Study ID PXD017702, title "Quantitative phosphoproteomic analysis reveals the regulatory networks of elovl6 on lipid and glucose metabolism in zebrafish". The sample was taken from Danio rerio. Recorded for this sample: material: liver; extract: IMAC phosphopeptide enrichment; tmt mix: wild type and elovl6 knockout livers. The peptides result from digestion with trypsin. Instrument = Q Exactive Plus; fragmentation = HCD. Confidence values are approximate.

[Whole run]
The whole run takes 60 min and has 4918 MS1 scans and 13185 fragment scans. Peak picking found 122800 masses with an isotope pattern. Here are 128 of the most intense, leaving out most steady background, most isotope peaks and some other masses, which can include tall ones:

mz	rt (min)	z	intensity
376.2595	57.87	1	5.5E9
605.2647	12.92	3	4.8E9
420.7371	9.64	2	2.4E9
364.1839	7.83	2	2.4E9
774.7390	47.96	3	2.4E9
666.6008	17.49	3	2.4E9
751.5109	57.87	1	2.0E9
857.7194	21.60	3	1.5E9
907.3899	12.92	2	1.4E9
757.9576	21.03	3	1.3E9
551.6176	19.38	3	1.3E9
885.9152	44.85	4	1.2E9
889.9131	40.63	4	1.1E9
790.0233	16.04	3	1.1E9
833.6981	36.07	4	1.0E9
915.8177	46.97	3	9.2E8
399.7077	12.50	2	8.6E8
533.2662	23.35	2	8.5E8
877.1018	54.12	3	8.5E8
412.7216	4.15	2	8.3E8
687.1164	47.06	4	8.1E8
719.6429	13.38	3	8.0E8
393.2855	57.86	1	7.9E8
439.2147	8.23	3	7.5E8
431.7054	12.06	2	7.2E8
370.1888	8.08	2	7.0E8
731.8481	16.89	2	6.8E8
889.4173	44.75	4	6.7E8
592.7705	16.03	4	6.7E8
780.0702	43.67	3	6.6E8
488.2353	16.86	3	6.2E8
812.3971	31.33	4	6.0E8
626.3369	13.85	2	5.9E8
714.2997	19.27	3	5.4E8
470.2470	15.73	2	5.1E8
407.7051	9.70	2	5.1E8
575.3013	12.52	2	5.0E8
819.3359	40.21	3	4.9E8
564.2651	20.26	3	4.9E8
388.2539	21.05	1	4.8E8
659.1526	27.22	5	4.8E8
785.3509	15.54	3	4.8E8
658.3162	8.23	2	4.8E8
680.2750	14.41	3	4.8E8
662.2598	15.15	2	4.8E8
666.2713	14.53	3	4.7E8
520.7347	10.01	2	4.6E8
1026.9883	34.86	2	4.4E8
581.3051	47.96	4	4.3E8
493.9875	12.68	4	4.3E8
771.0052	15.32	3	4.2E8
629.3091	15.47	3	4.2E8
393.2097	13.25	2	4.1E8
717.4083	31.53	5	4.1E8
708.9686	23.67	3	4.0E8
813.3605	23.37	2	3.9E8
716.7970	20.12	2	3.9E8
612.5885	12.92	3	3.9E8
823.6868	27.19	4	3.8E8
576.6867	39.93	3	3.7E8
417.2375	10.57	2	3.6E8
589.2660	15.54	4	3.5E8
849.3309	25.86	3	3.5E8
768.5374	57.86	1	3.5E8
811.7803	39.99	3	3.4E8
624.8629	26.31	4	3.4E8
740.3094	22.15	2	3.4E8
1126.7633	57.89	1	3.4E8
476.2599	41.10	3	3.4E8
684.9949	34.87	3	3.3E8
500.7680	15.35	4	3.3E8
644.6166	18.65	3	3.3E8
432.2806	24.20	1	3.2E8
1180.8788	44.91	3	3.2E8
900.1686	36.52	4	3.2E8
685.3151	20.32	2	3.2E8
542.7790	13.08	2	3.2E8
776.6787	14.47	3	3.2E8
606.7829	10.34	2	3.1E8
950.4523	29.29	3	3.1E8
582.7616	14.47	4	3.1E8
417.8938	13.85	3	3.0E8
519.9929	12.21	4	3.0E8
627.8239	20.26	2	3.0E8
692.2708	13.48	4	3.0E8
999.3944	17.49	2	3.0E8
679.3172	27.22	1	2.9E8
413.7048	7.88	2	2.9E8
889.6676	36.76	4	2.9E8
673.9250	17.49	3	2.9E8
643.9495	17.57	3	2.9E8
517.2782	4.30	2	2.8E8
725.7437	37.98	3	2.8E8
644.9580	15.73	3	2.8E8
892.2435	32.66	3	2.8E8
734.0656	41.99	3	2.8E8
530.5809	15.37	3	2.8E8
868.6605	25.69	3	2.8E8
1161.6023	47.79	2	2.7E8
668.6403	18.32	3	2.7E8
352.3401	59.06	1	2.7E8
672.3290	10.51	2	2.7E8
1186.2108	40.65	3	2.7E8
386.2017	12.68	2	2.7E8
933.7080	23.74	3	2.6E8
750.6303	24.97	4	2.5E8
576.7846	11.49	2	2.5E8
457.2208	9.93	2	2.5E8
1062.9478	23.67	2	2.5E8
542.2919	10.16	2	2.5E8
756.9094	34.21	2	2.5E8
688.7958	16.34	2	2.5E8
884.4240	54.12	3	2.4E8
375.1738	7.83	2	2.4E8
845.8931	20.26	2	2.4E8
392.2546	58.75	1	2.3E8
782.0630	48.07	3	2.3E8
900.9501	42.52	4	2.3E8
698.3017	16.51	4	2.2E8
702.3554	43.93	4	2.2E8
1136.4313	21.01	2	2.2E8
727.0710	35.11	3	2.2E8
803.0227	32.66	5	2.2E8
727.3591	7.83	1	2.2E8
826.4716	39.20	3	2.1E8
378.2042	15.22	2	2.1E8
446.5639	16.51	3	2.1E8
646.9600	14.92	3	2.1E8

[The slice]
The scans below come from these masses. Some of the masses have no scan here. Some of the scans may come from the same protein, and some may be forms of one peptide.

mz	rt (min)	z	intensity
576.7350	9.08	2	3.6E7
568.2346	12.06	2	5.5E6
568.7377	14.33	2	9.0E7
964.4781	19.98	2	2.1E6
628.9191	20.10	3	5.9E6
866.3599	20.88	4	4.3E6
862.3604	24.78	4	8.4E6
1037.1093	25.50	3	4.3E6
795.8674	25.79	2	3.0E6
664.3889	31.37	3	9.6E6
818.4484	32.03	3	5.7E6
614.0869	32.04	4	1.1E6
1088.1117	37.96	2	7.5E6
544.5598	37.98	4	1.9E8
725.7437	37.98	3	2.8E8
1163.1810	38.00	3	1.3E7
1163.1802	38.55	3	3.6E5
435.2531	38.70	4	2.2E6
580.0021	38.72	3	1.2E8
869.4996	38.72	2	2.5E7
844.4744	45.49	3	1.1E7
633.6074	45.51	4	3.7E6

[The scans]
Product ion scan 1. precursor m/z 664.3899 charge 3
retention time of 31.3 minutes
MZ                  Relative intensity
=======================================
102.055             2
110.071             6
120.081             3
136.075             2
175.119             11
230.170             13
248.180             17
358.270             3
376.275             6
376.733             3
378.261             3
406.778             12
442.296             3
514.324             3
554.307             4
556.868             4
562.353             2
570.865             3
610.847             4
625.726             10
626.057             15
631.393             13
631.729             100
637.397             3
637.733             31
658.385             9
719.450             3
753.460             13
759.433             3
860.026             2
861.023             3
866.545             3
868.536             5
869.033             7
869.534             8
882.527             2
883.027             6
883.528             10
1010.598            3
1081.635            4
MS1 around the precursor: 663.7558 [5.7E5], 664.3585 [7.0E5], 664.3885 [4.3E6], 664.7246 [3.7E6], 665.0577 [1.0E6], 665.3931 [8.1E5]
Proposed peptides: {"(+229.16)-RK(+229.16)S(+79.97)AGSIPLSPLAR": "90%"}
From: Microtubule-associated serine/threonine-protein kinase 4 isoform X1 (mast4, A0AC58JM51)
Fragment assignments:
175.119 y1
230.170 intact tag
406.778 b3-98^2
442.296 b4-98^2
514.324 b6-98^2
554.307 b6-18^2
570.865 b7-98^2
610.847 b7-18^2
631.729 parent-98^3
658.385 parent-18^3
719.450 b10-98^2
753.460 y7
759.433 b10-18^2
866.545 y8
882.527 a3
1010.598 y10
1081.635 y11

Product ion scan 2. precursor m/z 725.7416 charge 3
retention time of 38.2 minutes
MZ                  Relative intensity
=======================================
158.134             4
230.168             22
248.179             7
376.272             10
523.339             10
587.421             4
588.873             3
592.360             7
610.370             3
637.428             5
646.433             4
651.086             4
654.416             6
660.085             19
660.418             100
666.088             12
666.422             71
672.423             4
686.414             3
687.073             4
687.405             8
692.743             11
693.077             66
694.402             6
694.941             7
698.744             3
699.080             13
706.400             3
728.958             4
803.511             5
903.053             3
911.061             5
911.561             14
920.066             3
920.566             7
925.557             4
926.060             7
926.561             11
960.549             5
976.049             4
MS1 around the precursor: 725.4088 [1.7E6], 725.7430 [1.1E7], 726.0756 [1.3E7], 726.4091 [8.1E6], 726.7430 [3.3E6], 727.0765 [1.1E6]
Proposed peptides: {"(+229.16)-K(+229.16)FS(+79.97)LK(+229.16)NS(+79.97)FK(+229.16)": "99%"}
From: MARCKS-related protein 1-A (marcksl1a, Q6PD99) (or a close relative)
Fragment assignments:
230.168 intact tag
376.272 y1
523.339 y2
587.421 b1
588.873 y6-98^2
592.360 y3-98
637.428 b5-98^2
686.414 b5^2
693.077 parent-98^3
706.400 y4-98
803.511 b3-98

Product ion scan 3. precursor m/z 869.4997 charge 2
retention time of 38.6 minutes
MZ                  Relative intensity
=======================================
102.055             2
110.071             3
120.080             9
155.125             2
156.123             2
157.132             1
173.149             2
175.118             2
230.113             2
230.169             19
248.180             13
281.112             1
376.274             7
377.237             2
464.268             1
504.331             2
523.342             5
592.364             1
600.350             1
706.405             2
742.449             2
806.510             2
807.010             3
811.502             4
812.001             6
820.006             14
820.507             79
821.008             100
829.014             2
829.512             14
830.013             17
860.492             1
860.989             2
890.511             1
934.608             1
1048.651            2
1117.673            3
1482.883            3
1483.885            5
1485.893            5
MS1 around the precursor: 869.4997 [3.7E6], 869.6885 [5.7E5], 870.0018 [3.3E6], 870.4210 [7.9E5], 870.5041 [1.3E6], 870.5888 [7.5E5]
Proposed peptides: {"(+229.16)-FSLK(+229.16)NS(+79.97)FK(+229.16)": "99%"}
From: MARCKS-related protein 1-A (marcksl1a, Q6PD99) (or a close relative)
Fragment assignments:
120.080 imm F
230.169 intact tag
376.274 y1
377.237 b1
464.268 b2
523.342 y2
592.364 y3-98
706.405 y4-98
820.507 parent-98^2
821.008 parent-98^2 isotope
860.492 parent-18^2
860.989 parent-17^2
934.608 b4
1048.651 b5
1117.673 b6-98

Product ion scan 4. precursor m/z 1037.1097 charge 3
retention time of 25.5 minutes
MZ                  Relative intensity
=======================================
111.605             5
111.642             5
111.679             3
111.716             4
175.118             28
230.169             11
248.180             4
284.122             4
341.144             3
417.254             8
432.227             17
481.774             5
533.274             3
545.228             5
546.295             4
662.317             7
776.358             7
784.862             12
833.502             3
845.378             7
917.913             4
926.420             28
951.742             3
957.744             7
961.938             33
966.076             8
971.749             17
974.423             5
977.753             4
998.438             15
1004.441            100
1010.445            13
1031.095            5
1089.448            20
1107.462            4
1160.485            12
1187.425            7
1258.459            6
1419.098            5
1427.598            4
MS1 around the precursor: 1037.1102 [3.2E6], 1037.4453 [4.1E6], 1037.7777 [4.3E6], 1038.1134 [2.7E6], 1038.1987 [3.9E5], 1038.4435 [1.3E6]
Proposed peptides: {"(+229.16)-SDTENS(+79.97)EDAPGEGMC(+57.02)EEESVK(+229.16)DR": "99%"}
From: Alpha-ketoglutarate-dependent dioxygenase FTO isoform X1 (fto, A0AC58G545)
Fragment assignments:
175.118 y1
230.169 intact tag
284.122 DAP internal
341.144 DAPG internal
417.254 y5^2
432.227 b2
481.774 y6^2
533.274 b3
546.295 y7^2
662.317 b4
776.358 b5
784.862 y11^2
833.502 y5
845.378 b6-98
917.913 y14-17^2
926.420 y14^2
961.938 y15^2
974.423 b7-98
1004.441 parent-98^3
1010.445 y16-18^2
1031.095 parent-18^3
1089.448 b8-98
1160.485 b9-98
1187.425 b8
1258.459 b9
1419.098 b22-98^2

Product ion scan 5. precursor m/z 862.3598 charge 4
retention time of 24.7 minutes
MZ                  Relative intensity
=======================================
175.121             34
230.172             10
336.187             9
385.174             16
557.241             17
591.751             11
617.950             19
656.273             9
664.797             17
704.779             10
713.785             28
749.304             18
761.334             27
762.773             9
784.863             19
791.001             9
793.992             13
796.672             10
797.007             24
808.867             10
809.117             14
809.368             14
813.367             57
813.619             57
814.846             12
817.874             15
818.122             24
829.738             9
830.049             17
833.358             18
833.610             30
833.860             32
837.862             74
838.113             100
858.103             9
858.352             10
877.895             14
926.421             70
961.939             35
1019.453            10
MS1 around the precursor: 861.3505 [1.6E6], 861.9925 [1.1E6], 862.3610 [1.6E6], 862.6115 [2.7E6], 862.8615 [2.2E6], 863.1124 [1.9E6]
Proposed peptides: {"(+229.16)-TRS(+79.97)DTENS(+79.97)EDAPGEGMC(+57.02)EEESVK(+229.16)DR": "45%", "(+229.16)-T(+79.97)RSDTENS(+79.97)EDAPGEGMC(+57.02)EEESVK(+229.16)DR": "35%"}
The peaks do not settle the modification site.
From: Alpha-ketoglutarate-dependent dioxygenase FTO isoform X1 (fto, A0AC58G545), if the peptide is right
Fragment assignments (best match):
175.121 y1
336.187 b4-98^2
385.174 b4^2
557.241 b7^2
591.751 b8-98^2
617.950 y14^3
656.273 b9-98^2
713.785 b10-98^2
749.304 b11-98^2
762.773 b10^2
784.863 y11^2
837.862 parent-98^4
838.113 parent-98^4 isotope
858.103 parent-17^4
858.352 parent-17^4 isotope
877.895 y13^2
926.421 y14^2
961.939 y15^2
1019.453 y16^2

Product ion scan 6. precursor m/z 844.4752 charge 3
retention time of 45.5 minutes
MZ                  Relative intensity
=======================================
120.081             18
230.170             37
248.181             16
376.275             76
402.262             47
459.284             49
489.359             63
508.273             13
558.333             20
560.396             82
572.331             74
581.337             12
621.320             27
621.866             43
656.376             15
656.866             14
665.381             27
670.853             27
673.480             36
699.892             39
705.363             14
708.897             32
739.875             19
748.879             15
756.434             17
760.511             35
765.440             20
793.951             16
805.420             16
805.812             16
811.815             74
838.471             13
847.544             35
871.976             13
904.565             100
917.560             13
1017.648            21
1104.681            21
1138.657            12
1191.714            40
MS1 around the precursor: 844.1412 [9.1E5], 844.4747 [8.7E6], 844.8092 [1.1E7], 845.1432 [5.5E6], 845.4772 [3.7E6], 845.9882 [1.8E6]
Proposed peptides: {"(+229.16)-K(+229.16)FS(+79.97)NPEVSSLGSSLALK(+229.16)": "99%"}
From: Microtubule-associated serine/threonine-protein kinase 4 isoform X1 (mast4, A0AC58JM51)
Fragment assignments:
120.081 imm F
230.170 intact tag
376.275 y1
402.262 b3-98^2
459.284 b4-98^2
489.359 y2
508.273 b4^2
560.396 y3
572.331 b6-98^2
621.320 b6^2
621.866 b7-98^2
665.381 b8-98^2
670.853 b7^2
673.480 y4
705.363 b8-18^2
708.897 b9-98^2
748.879 b9-18^2
760.511 y5
765.440 b10-98^2
793.951 b11-98^2
805.420 b10-18^2
811.815 parent-98^3
838.471 parent-18^3
847.544 y6
904.565 y7
917.560 b4-98
1017.648 y8
1104.681 y9
1191.714 y10

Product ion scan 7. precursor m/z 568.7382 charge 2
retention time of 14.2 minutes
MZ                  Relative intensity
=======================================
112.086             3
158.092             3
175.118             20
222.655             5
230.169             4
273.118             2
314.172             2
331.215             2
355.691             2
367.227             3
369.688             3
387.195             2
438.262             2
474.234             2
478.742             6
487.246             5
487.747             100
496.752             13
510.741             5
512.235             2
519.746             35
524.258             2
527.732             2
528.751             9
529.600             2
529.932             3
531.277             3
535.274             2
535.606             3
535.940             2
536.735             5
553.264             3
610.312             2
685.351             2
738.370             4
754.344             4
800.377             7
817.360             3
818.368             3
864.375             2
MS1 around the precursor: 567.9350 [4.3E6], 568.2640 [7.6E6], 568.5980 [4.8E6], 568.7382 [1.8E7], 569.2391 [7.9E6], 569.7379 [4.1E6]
Proposed peptides: {"(+229.16)-TMS(+79.97)M(+15.99)ADR": "90%", "(+229.16)-TM(+15.99)S(+79.97)MADR": "5%"}
The peaks do not settle the modification site.
From: BAG family molecular chaperone regulator 2 (bag2, A0A8M1PFF3)
Fragment assignments (best match):
112.086 imm R-17
158.092 y1-17
175.118 y1
230.169 intact tag
273.118 y2-17
331.215 b1
519.746 parent-98^2
531.277 b3-98
536.735 parent-64^2
864.375 b6-98

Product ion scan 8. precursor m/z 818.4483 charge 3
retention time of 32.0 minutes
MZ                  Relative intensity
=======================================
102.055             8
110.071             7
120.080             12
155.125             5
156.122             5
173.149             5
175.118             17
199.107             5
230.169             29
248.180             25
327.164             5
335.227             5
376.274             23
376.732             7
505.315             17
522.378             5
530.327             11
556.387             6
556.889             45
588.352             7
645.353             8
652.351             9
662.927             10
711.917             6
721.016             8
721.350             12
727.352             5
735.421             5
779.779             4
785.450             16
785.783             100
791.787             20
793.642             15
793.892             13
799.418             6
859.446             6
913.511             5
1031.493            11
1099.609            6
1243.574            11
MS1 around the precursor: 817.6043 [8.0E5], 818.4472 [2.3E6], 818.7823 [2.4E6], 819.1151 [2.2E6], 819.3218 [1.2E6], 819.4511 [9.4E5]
Proposed peptides: {"(+229.16)-K(+229.16)VK(+229.16)S(+79.97)PDGDVDDELLR": "99%"}
From: Uncharacterized protein si:dkeyp-121d4.3 isoform X1 (si:dkeyp-121d4.3, A0ACD6B5J0)
Fragment assignments:
102.055 imm E
175.118 y1
230.169 intact tag
522.378 b3^2
530.327 y4
556.889 b4-98^2
645.353 y5
662.927 b6-98^2
711.917 b6^2
785.783 parent-98^3
859.446 y7
913.511 b11-98^2
1031.493 y9
1243.574 y11

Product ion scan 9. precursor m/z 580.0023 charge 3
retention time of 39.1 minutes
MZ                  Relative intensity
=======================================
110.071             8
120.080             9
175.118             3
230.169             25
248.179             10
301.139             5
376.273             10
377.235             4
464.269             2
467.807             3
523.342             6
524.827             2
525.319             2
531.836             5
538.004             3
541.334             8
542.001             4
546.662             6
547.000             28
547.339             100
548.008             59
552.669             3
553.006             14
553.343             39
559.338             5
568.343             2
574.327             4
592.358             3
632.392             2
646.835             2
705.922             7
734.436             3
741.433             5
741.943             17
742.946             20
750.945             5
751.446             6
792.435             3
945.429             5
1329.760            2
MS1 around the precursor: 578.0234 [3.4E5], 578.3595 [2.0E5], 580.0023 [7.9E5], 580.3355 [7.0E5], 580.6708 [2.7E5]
The same neutral mass as scan 3, at another charge and at about the same time. The peaks in common include scan 3's b1, b2, y1 and y2.
Proposed peptides: {"(+229.16)-FSLK(+229.16)NS(+79.97)FK(+229.16)": "99%"}
From: MARCKS-related protein 1-A (marcksl1a, Q6PD99) (or a close relative)
Fragment assignments:
120.080 imm F
230.169 intact tag
376.273 y1
377.235 b1
464.269 b2
467.807 b4^2
523.342 y2
524.827 b5^2
547.339 parent-98^3
559.338 b3-18
574.327 parent-17^3
592.358 y3-98
632.392 y7-98^2

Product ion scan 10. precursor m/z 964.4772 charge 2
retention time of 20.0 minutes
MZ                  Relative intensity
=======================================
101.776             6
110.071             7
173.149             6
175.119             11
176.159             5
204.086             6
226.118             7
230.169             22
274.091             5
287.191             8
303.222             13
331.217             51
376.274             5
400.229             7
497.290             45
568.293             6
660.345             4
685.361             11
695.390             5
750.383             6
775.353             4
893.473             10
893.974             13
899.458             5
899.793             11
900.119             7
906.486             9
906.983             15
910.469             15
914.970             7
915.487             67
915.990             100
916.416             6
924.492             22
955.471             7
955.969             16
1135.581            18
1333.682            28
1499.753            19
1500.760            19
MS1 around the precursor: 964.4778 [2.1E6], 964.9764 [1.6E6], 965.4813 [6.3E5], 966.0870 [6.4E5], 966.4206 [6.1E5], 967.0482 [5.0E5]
Proposed peptides: {"(+229.16)-TPS(+79.97)PTPQPQPTSPQR": "99%"}
From: Microtubule-associated serine/threonine-protein kinase 4 isoform X1 (mast4, A0AC58JM51)
Fragment assignments:
175.119 y1
226.118 PQ internal
230.169 intact tag
303.222 a1
331.217 b1
400.229 y3
497.290 b3-98
568.293 y10^2
685.361 y6
695.390 b5-98
750.383 y14-98^2
775.353 b5-18
910.469 y8
915.487 parent-98^2
915.990 parent-98^2 isotope
955.471 parent-18^2
955.969 parent-17^2
1135.581 y10
1333.682 y12
1499.753 y14-98
1500.760 y14-98 isotope

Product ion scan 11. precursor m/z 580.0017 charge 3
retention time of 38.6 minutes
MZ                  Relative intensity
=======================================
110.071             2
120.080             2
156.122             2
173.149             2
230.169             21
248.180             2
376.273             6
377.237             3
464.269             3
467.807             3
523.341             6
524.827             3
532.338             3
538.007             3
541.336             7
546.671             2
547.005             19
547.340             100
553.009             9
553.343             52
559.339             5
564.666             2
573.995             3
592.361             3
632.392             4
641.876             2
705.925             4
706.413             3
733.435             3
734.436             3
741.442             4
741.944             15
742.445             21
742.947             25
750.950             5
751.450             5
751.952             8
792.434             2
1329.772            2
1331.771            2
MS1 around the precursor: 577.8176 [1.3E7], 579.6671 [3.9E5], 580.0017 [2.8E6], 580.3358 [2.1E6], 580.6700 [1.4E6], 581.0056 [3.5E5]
Same neutral mass as scan 3, at another charge and at about the same time. Shared peaks include scan 3's b1, b2, y1 and y2.
Proposed peptides: {"(+229.16)-FSLK(+229.16)NS(+79.97)FK(+229.16)": "99%"}
From: MARCKS-related protein 1-A (marcksl1a, Q6PD99) (or a close relative)
Fragment assignments:
120.080 imm F
230.169 intact tag
376.273 y1
377.237 b1
464.269 b2
467.807 b4^2
523.341 y2
524.827 b5^2
532.338 y5-98^2
547.340 parent-98^3
559.339 b3-18
573.995 parent-18^3
592.361 y3-98
632.392 y7-98^2

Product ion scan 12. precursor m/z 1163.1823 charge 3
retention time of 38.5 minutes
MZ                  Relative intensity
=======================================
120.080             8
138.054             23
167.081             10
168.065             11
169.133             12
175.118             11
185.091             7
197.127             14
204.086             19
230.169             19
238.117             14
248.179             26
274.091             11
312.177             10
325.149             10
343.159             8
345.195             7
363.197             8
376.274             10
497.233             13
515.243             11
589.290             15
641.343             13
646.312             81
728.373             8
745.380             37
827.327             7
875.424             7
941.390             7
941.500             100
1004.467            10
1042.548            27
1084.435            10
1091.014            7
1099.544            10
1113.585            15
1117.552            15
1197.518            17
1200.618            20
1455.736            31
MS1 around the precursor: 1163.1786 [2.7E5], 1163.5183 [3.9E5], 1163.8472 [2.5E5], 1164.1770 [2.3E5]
Proposed peptides: {"(+229.16)-DNSITDEIC(+57.02)QS(+79.97)DSEEPSASATPVVGPETSR": "35%", "(+229.16)-DNSITDEIC(+57.02)QSDS(+79.97)EEPSASATPVVGPETSR": "35%", "(+229.16)-DNS(+79.97)ITDEIC(+57.02)QSDSEEPSASATPVVGPETSR": "15%", "(+229.16)-DNSIT(+79.97)DEIC(+57.02)QSDSEEPSASATPVVGPETSR": "5%"}
The peaks do not settle the modification site.
From: BTB/POZ domain-containing protein KCTD12.1 (kctd12.1, Q804Q4)
Fragment assignments (best match):
167.081 PS-18 internal
169.133 PV-28 internal
175.118 y1
185.091 PS internal
197.127 PV internal
230.169 intact tag
343.159 PSAS internal
345.195 b1
363.197 y3
515.243 PSASAT internal
589.290 y5
641.343 b4-18
646.312 y6
728.373 y15^2
745.380 y7
875.424 b6
941.500 y9
1004.467 b7
1042.548 y10
1099.544 b8-18
1113.585 y11
1117.552 b8
1200.618 y12
1455.736 y15

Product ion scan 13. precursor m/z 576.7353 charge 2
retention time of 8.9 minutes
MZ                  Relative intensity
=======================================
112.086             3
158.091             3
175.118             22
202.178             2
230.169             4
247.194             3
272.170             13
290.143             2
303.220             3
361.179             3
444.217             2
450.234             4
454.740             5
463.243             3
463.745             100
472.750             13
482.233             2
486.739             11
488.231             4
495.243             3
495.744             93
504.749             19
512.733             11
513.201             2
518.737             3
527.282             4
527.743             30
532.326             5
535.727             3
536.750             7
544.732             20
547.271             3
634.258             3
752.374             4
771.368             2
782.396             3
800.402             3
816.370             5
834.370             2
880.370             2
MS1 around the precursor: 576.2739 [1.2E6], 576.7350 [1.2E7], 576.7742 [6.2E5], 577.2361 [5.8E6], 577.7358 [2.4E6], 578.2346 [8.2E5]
Proposed peptides: {"(+229.16)-TM(+15.99)S(+79.97)M(+15.99)ADR": "50%", "(+229.16)-T(+79.97)M(+15.99)SM(+15.99)ADR": "45%"}
The peaks do not settle the modification site.
From: BAG family molecular chaperone regulator 2 (bag2, A0A8M1PFF3)
Fragment assignments (best match):
112.086 imm R-17
158.091 y1-17
175.118 y1
230.169 intact tag
290.143 y2
303.220 a1
361.179 y3
444.217 y4-64
527.743 parent-98^2
544.732 parent-64^2
547.271 b3-98
880.370 b6-98

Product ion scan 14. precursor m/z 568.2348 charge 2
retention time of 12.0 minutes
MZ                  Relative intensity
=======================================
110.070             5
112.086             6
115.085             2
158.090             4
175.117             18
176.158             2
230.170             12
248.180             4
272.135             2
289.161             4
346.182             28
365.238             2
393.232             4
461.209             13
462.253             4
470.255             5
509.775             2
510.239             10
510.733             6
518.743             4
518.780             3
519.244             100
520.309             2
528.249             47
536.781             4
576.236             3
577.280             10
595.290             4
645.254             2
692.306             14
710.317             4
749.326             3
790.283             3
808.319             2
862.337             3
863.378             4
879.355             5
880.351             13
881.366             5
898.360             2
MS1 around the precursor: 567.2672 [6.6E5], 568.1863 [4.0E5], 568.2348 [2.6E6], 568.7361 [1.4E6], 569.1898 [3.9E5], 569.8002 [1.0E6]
Proposed peptides: {"(+229.16)-YS(+79.97)DDGNR": "99%"}
From: LisH domain and HEAT repeat-containing protein KIAA1468 (relch, A0A8M6YY20)
Fragment assignments:
112.086 imm R-17
158.090 y1-17
175.117 y1
230.170 intact tag
272.135 y2-17
289.161 y2
346.182 y3
365.238 a1
393.232 b1
461.209 y4
462.253 b2-98
519.244 parent-98^2
576.236 y5
577.280 b3-98
645.254 y6-98
692.306 b4-98
749.326 b5-98
790.283 b4
863.378 b6-98

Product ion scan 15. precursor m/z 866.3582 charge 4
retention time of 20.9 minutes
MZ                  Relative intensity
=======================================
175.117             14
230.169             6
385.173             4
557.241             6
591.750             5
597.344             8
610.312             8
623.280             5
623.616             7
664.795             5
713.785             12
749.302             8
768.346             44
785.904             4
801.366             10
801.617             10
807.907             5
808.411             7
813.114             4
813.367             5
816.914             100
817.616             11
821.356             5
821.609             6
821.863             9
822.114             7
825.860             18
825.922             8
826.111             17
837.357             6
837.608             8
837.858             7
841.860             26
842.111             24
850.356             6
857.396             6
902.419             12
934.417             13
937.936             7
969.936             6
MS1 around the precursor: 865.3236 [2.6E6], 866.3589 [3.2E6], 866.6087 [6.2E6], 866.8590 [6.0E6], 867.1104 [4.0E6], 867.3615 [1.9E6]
Proposed peptides: {"(+229.16)-TRS(+79.97)DTENS(+79.97)EDAPGEGM(+15.99)C(+57.02)EEESVK(+229.16)DR": "50%", "(+229.16)-T(+79.97)RSDTENS(+79.97)EDAPGEGM(+15.99)C(+57.02)EEESVK(+229.16)DR": "25%", "(+229.16)-TRSDT(+79.97)ENS(+79.97)EDAPGEGM(+15.99)C(+57.02)EEESVK(+229.16)DR": "5%"}
The peaks do not settle the modification site.
From: Alpha-ketoglutarate-dependent dioxygenase FTO isoform X1 (fto, A0AC58G545), if the peptide is right
Fragment assignments (best match):
175.117 y1
230.169 intact tag
385.173 b4^2
557.241 b7^2
591.750 b8-98^2
623.280 y14^3
623.616 y14^3 isotope
713.785 b10-98^2
749.302 b11-98^2
841.860 parent-98^4
842.111 parent-98^4 isotope
850.356 parent-64^4
902.419 y14-64^2
934.417 y14^2
937.936 y15-64^2
969.936 y15^2

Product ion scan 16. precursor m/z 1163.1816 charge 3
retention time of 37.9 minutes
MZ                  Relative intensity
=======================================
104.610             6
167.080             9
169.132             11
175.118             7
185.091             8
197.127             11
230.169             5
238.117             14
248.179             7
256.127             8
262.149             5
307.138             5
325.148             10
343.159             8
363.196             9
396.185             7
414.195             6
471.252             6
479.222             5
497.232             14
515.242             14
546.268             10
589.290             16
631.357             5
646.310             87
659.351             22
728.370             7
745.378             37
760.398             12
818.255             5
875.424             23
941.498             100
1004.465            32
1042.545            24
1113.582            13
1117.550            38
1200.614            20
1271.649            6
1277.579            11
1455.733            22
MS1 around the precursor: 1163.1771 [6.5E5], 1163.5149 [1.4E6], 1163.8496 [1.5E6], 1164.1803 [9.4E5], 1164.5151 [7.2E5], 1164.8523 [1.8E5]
Proposed peptides: {"(+229.16)-DNSITDEIC(+57.02)QS(+79.97)DSEEPSASATPVVGPETSR": "55%", "(+229.16)-DNSITDEIC(+57.02)QSDS(+79.97)EEPSASATPVVGPETSR": "45%"}
The peaks do not settle the modification site.
From: BTB/POZ domain-containing protein KCTD12.1 (kctd12.1, Q804Q4)
Fragment assignments (best match):
167.080 PS-18 internal
169.132 PV-28 internal
175.118 y1
185.091 PS internal
197.127 PV internal
230.169 intact tag
238.117 PSA-18 internal
256.127 PSA internal
262.149 y2
343.159 PSAS internal
363.196 y3
414.195 PSASA internal
471.252 y9^2
515.242 PSASAT internal
546.268 b3
589.290 y5
631.357 a4
646.310 y6
659.351 b4
728.370 y15^2
745.378 y7
760.398 b5
875.424 b6
941.498 y9
1004.465 b7
1042.545 y10
1113.582 y11
1117.550 b8
1200.614 y12
1271.649 y13
1277.579 b9
1455.733 y15

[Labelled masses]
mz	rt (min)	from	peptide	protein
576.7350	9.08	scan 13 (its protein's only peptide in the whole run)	(+229.16)-TM(+15.99)S(+79.97)M(+15.99)ADR (site uncertain)	bag2 (rests on one peptide)
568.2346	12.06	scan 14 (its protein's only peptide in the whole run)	(+229.16)-YS(+79.97)DDGNR	relch (rests on one peptide)
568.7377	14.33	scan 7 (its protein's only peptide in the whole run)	(+229.16)-TMS(+79.97)M(+15.99)ADR (site uncertain)	bag2 (rests on one peptide)
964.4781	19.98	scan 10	(+229.16)-TPS(+79.97)PTPQPQPTSPQR	mast4
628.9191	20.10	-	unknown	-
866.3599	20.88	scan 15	(+229.16)-TRS(+79.97)DTENS(+79.97)EDAPGEGM(+15.99)C(+57.02)EEESVK(+229.16)DR (uncertain)	fto, if the peptide is right
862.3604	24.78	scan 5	(+229.16)-TRS(+79.97)DTENS(+79.97)EDAPGEGMC(+57.02)EEESVK(+229.16)DR (only a guess)	fto, if the peptide is right
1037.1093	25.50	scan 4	(+229.16)-SDTENS(+79.97)EDAPGEGMC(+57.02)EEESVK(+229.16)DR	fto
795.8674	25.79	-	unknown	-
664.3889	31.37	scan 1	(+229.16)-RK(+229.16)S(+79.97)AGSIPLSPLAR	mast4
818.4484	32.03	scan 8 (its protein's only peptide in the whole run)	(+229.16)-K(+229.16)VK(+229.16)S(+79.97)PDGDVDDELLR	si:dkeyp-121d4.3 (rests on one peptide)
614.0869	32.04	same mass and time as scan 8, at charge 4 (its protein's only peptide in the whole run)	(+229.16)-K(+229.16)VK(+229.16)S(+79.97)PDGDVDDELLR	si:dkeyp-121d4.3 (rests on one peptide)
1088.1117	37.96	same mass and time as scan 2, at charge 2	(+229.16)-K(+229.16)FS(+79.97)LK(+229.16)NS(+79.97)FK(+229.16)	marcksl1a (or a close relative)
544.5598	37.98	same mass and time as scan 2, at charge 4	(+229.16)-K(+229.16)FS(+79.97)LK(+229.16)NS(+79.97)FK(+229.16)	marcksl1a (or a close relative)
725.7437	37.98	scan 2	(+229.16)-K(+229.16)FS(+79.97)LK(+229.16)NS(+79.97)FK(+229.16)	marcksl1a (or a close relative)
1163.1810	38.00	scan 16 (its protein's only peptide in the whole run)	(+229.16)-DNSITDEIC(+57.02)QS(+79.97)DSEEPSASATPVVGPETSR (site uncertain)	kctd12.1 (rests on one peptide)
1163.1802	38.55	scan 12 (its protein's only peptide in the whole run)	(+229.16)-DNSITDEIC(+57.02)QS(+79.97)DSEEPSASATPVVGPETSR (site uncertain)	kctd12.1 (rests on one peptide)
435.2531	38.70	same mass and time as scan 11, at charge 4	(+229.16)-FSLK(+229.16)NS(+79.97)FK(+229.16)	marcksl1a (or a close relative)
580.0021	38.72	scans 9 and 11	(+229.16)-FSLK(+229.16)NS(+79.97)FK(+229.16)	marcksl1a (or a close relative)
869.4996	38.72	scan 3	(+229.16)-FSLK(+229.16)NS(+79.97)FK(+229.16)	marcksl1a (or a close relative)
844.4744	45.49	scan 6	(+229.16)-K(+229.16)FS(+79.97)NPEVSSLGSSLALK(+229.16)	mast4
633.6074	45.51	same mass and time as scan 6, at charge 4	(+229.16)-K(+229.16)FS(+79.97)NPEVSSLGSSLALK(+229.16)	mast4

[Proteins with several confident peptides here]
- Scans 1, 6 and 10: 3 peptides of Microtubule-associated serine/threonine-protein kinase 4 isoform X1 (mast4, A0AC58JM51). These scans cover residues 100-116 and 1352-1380 of its 2592 residues.
- Scans 2, 3, 9 and 11: 2 peptides of MARCKS-related protein 1-A (marcksl1a, Q6PD99). These scans cover residues 94-102 of its 213 residues. Each could also come from a close relative.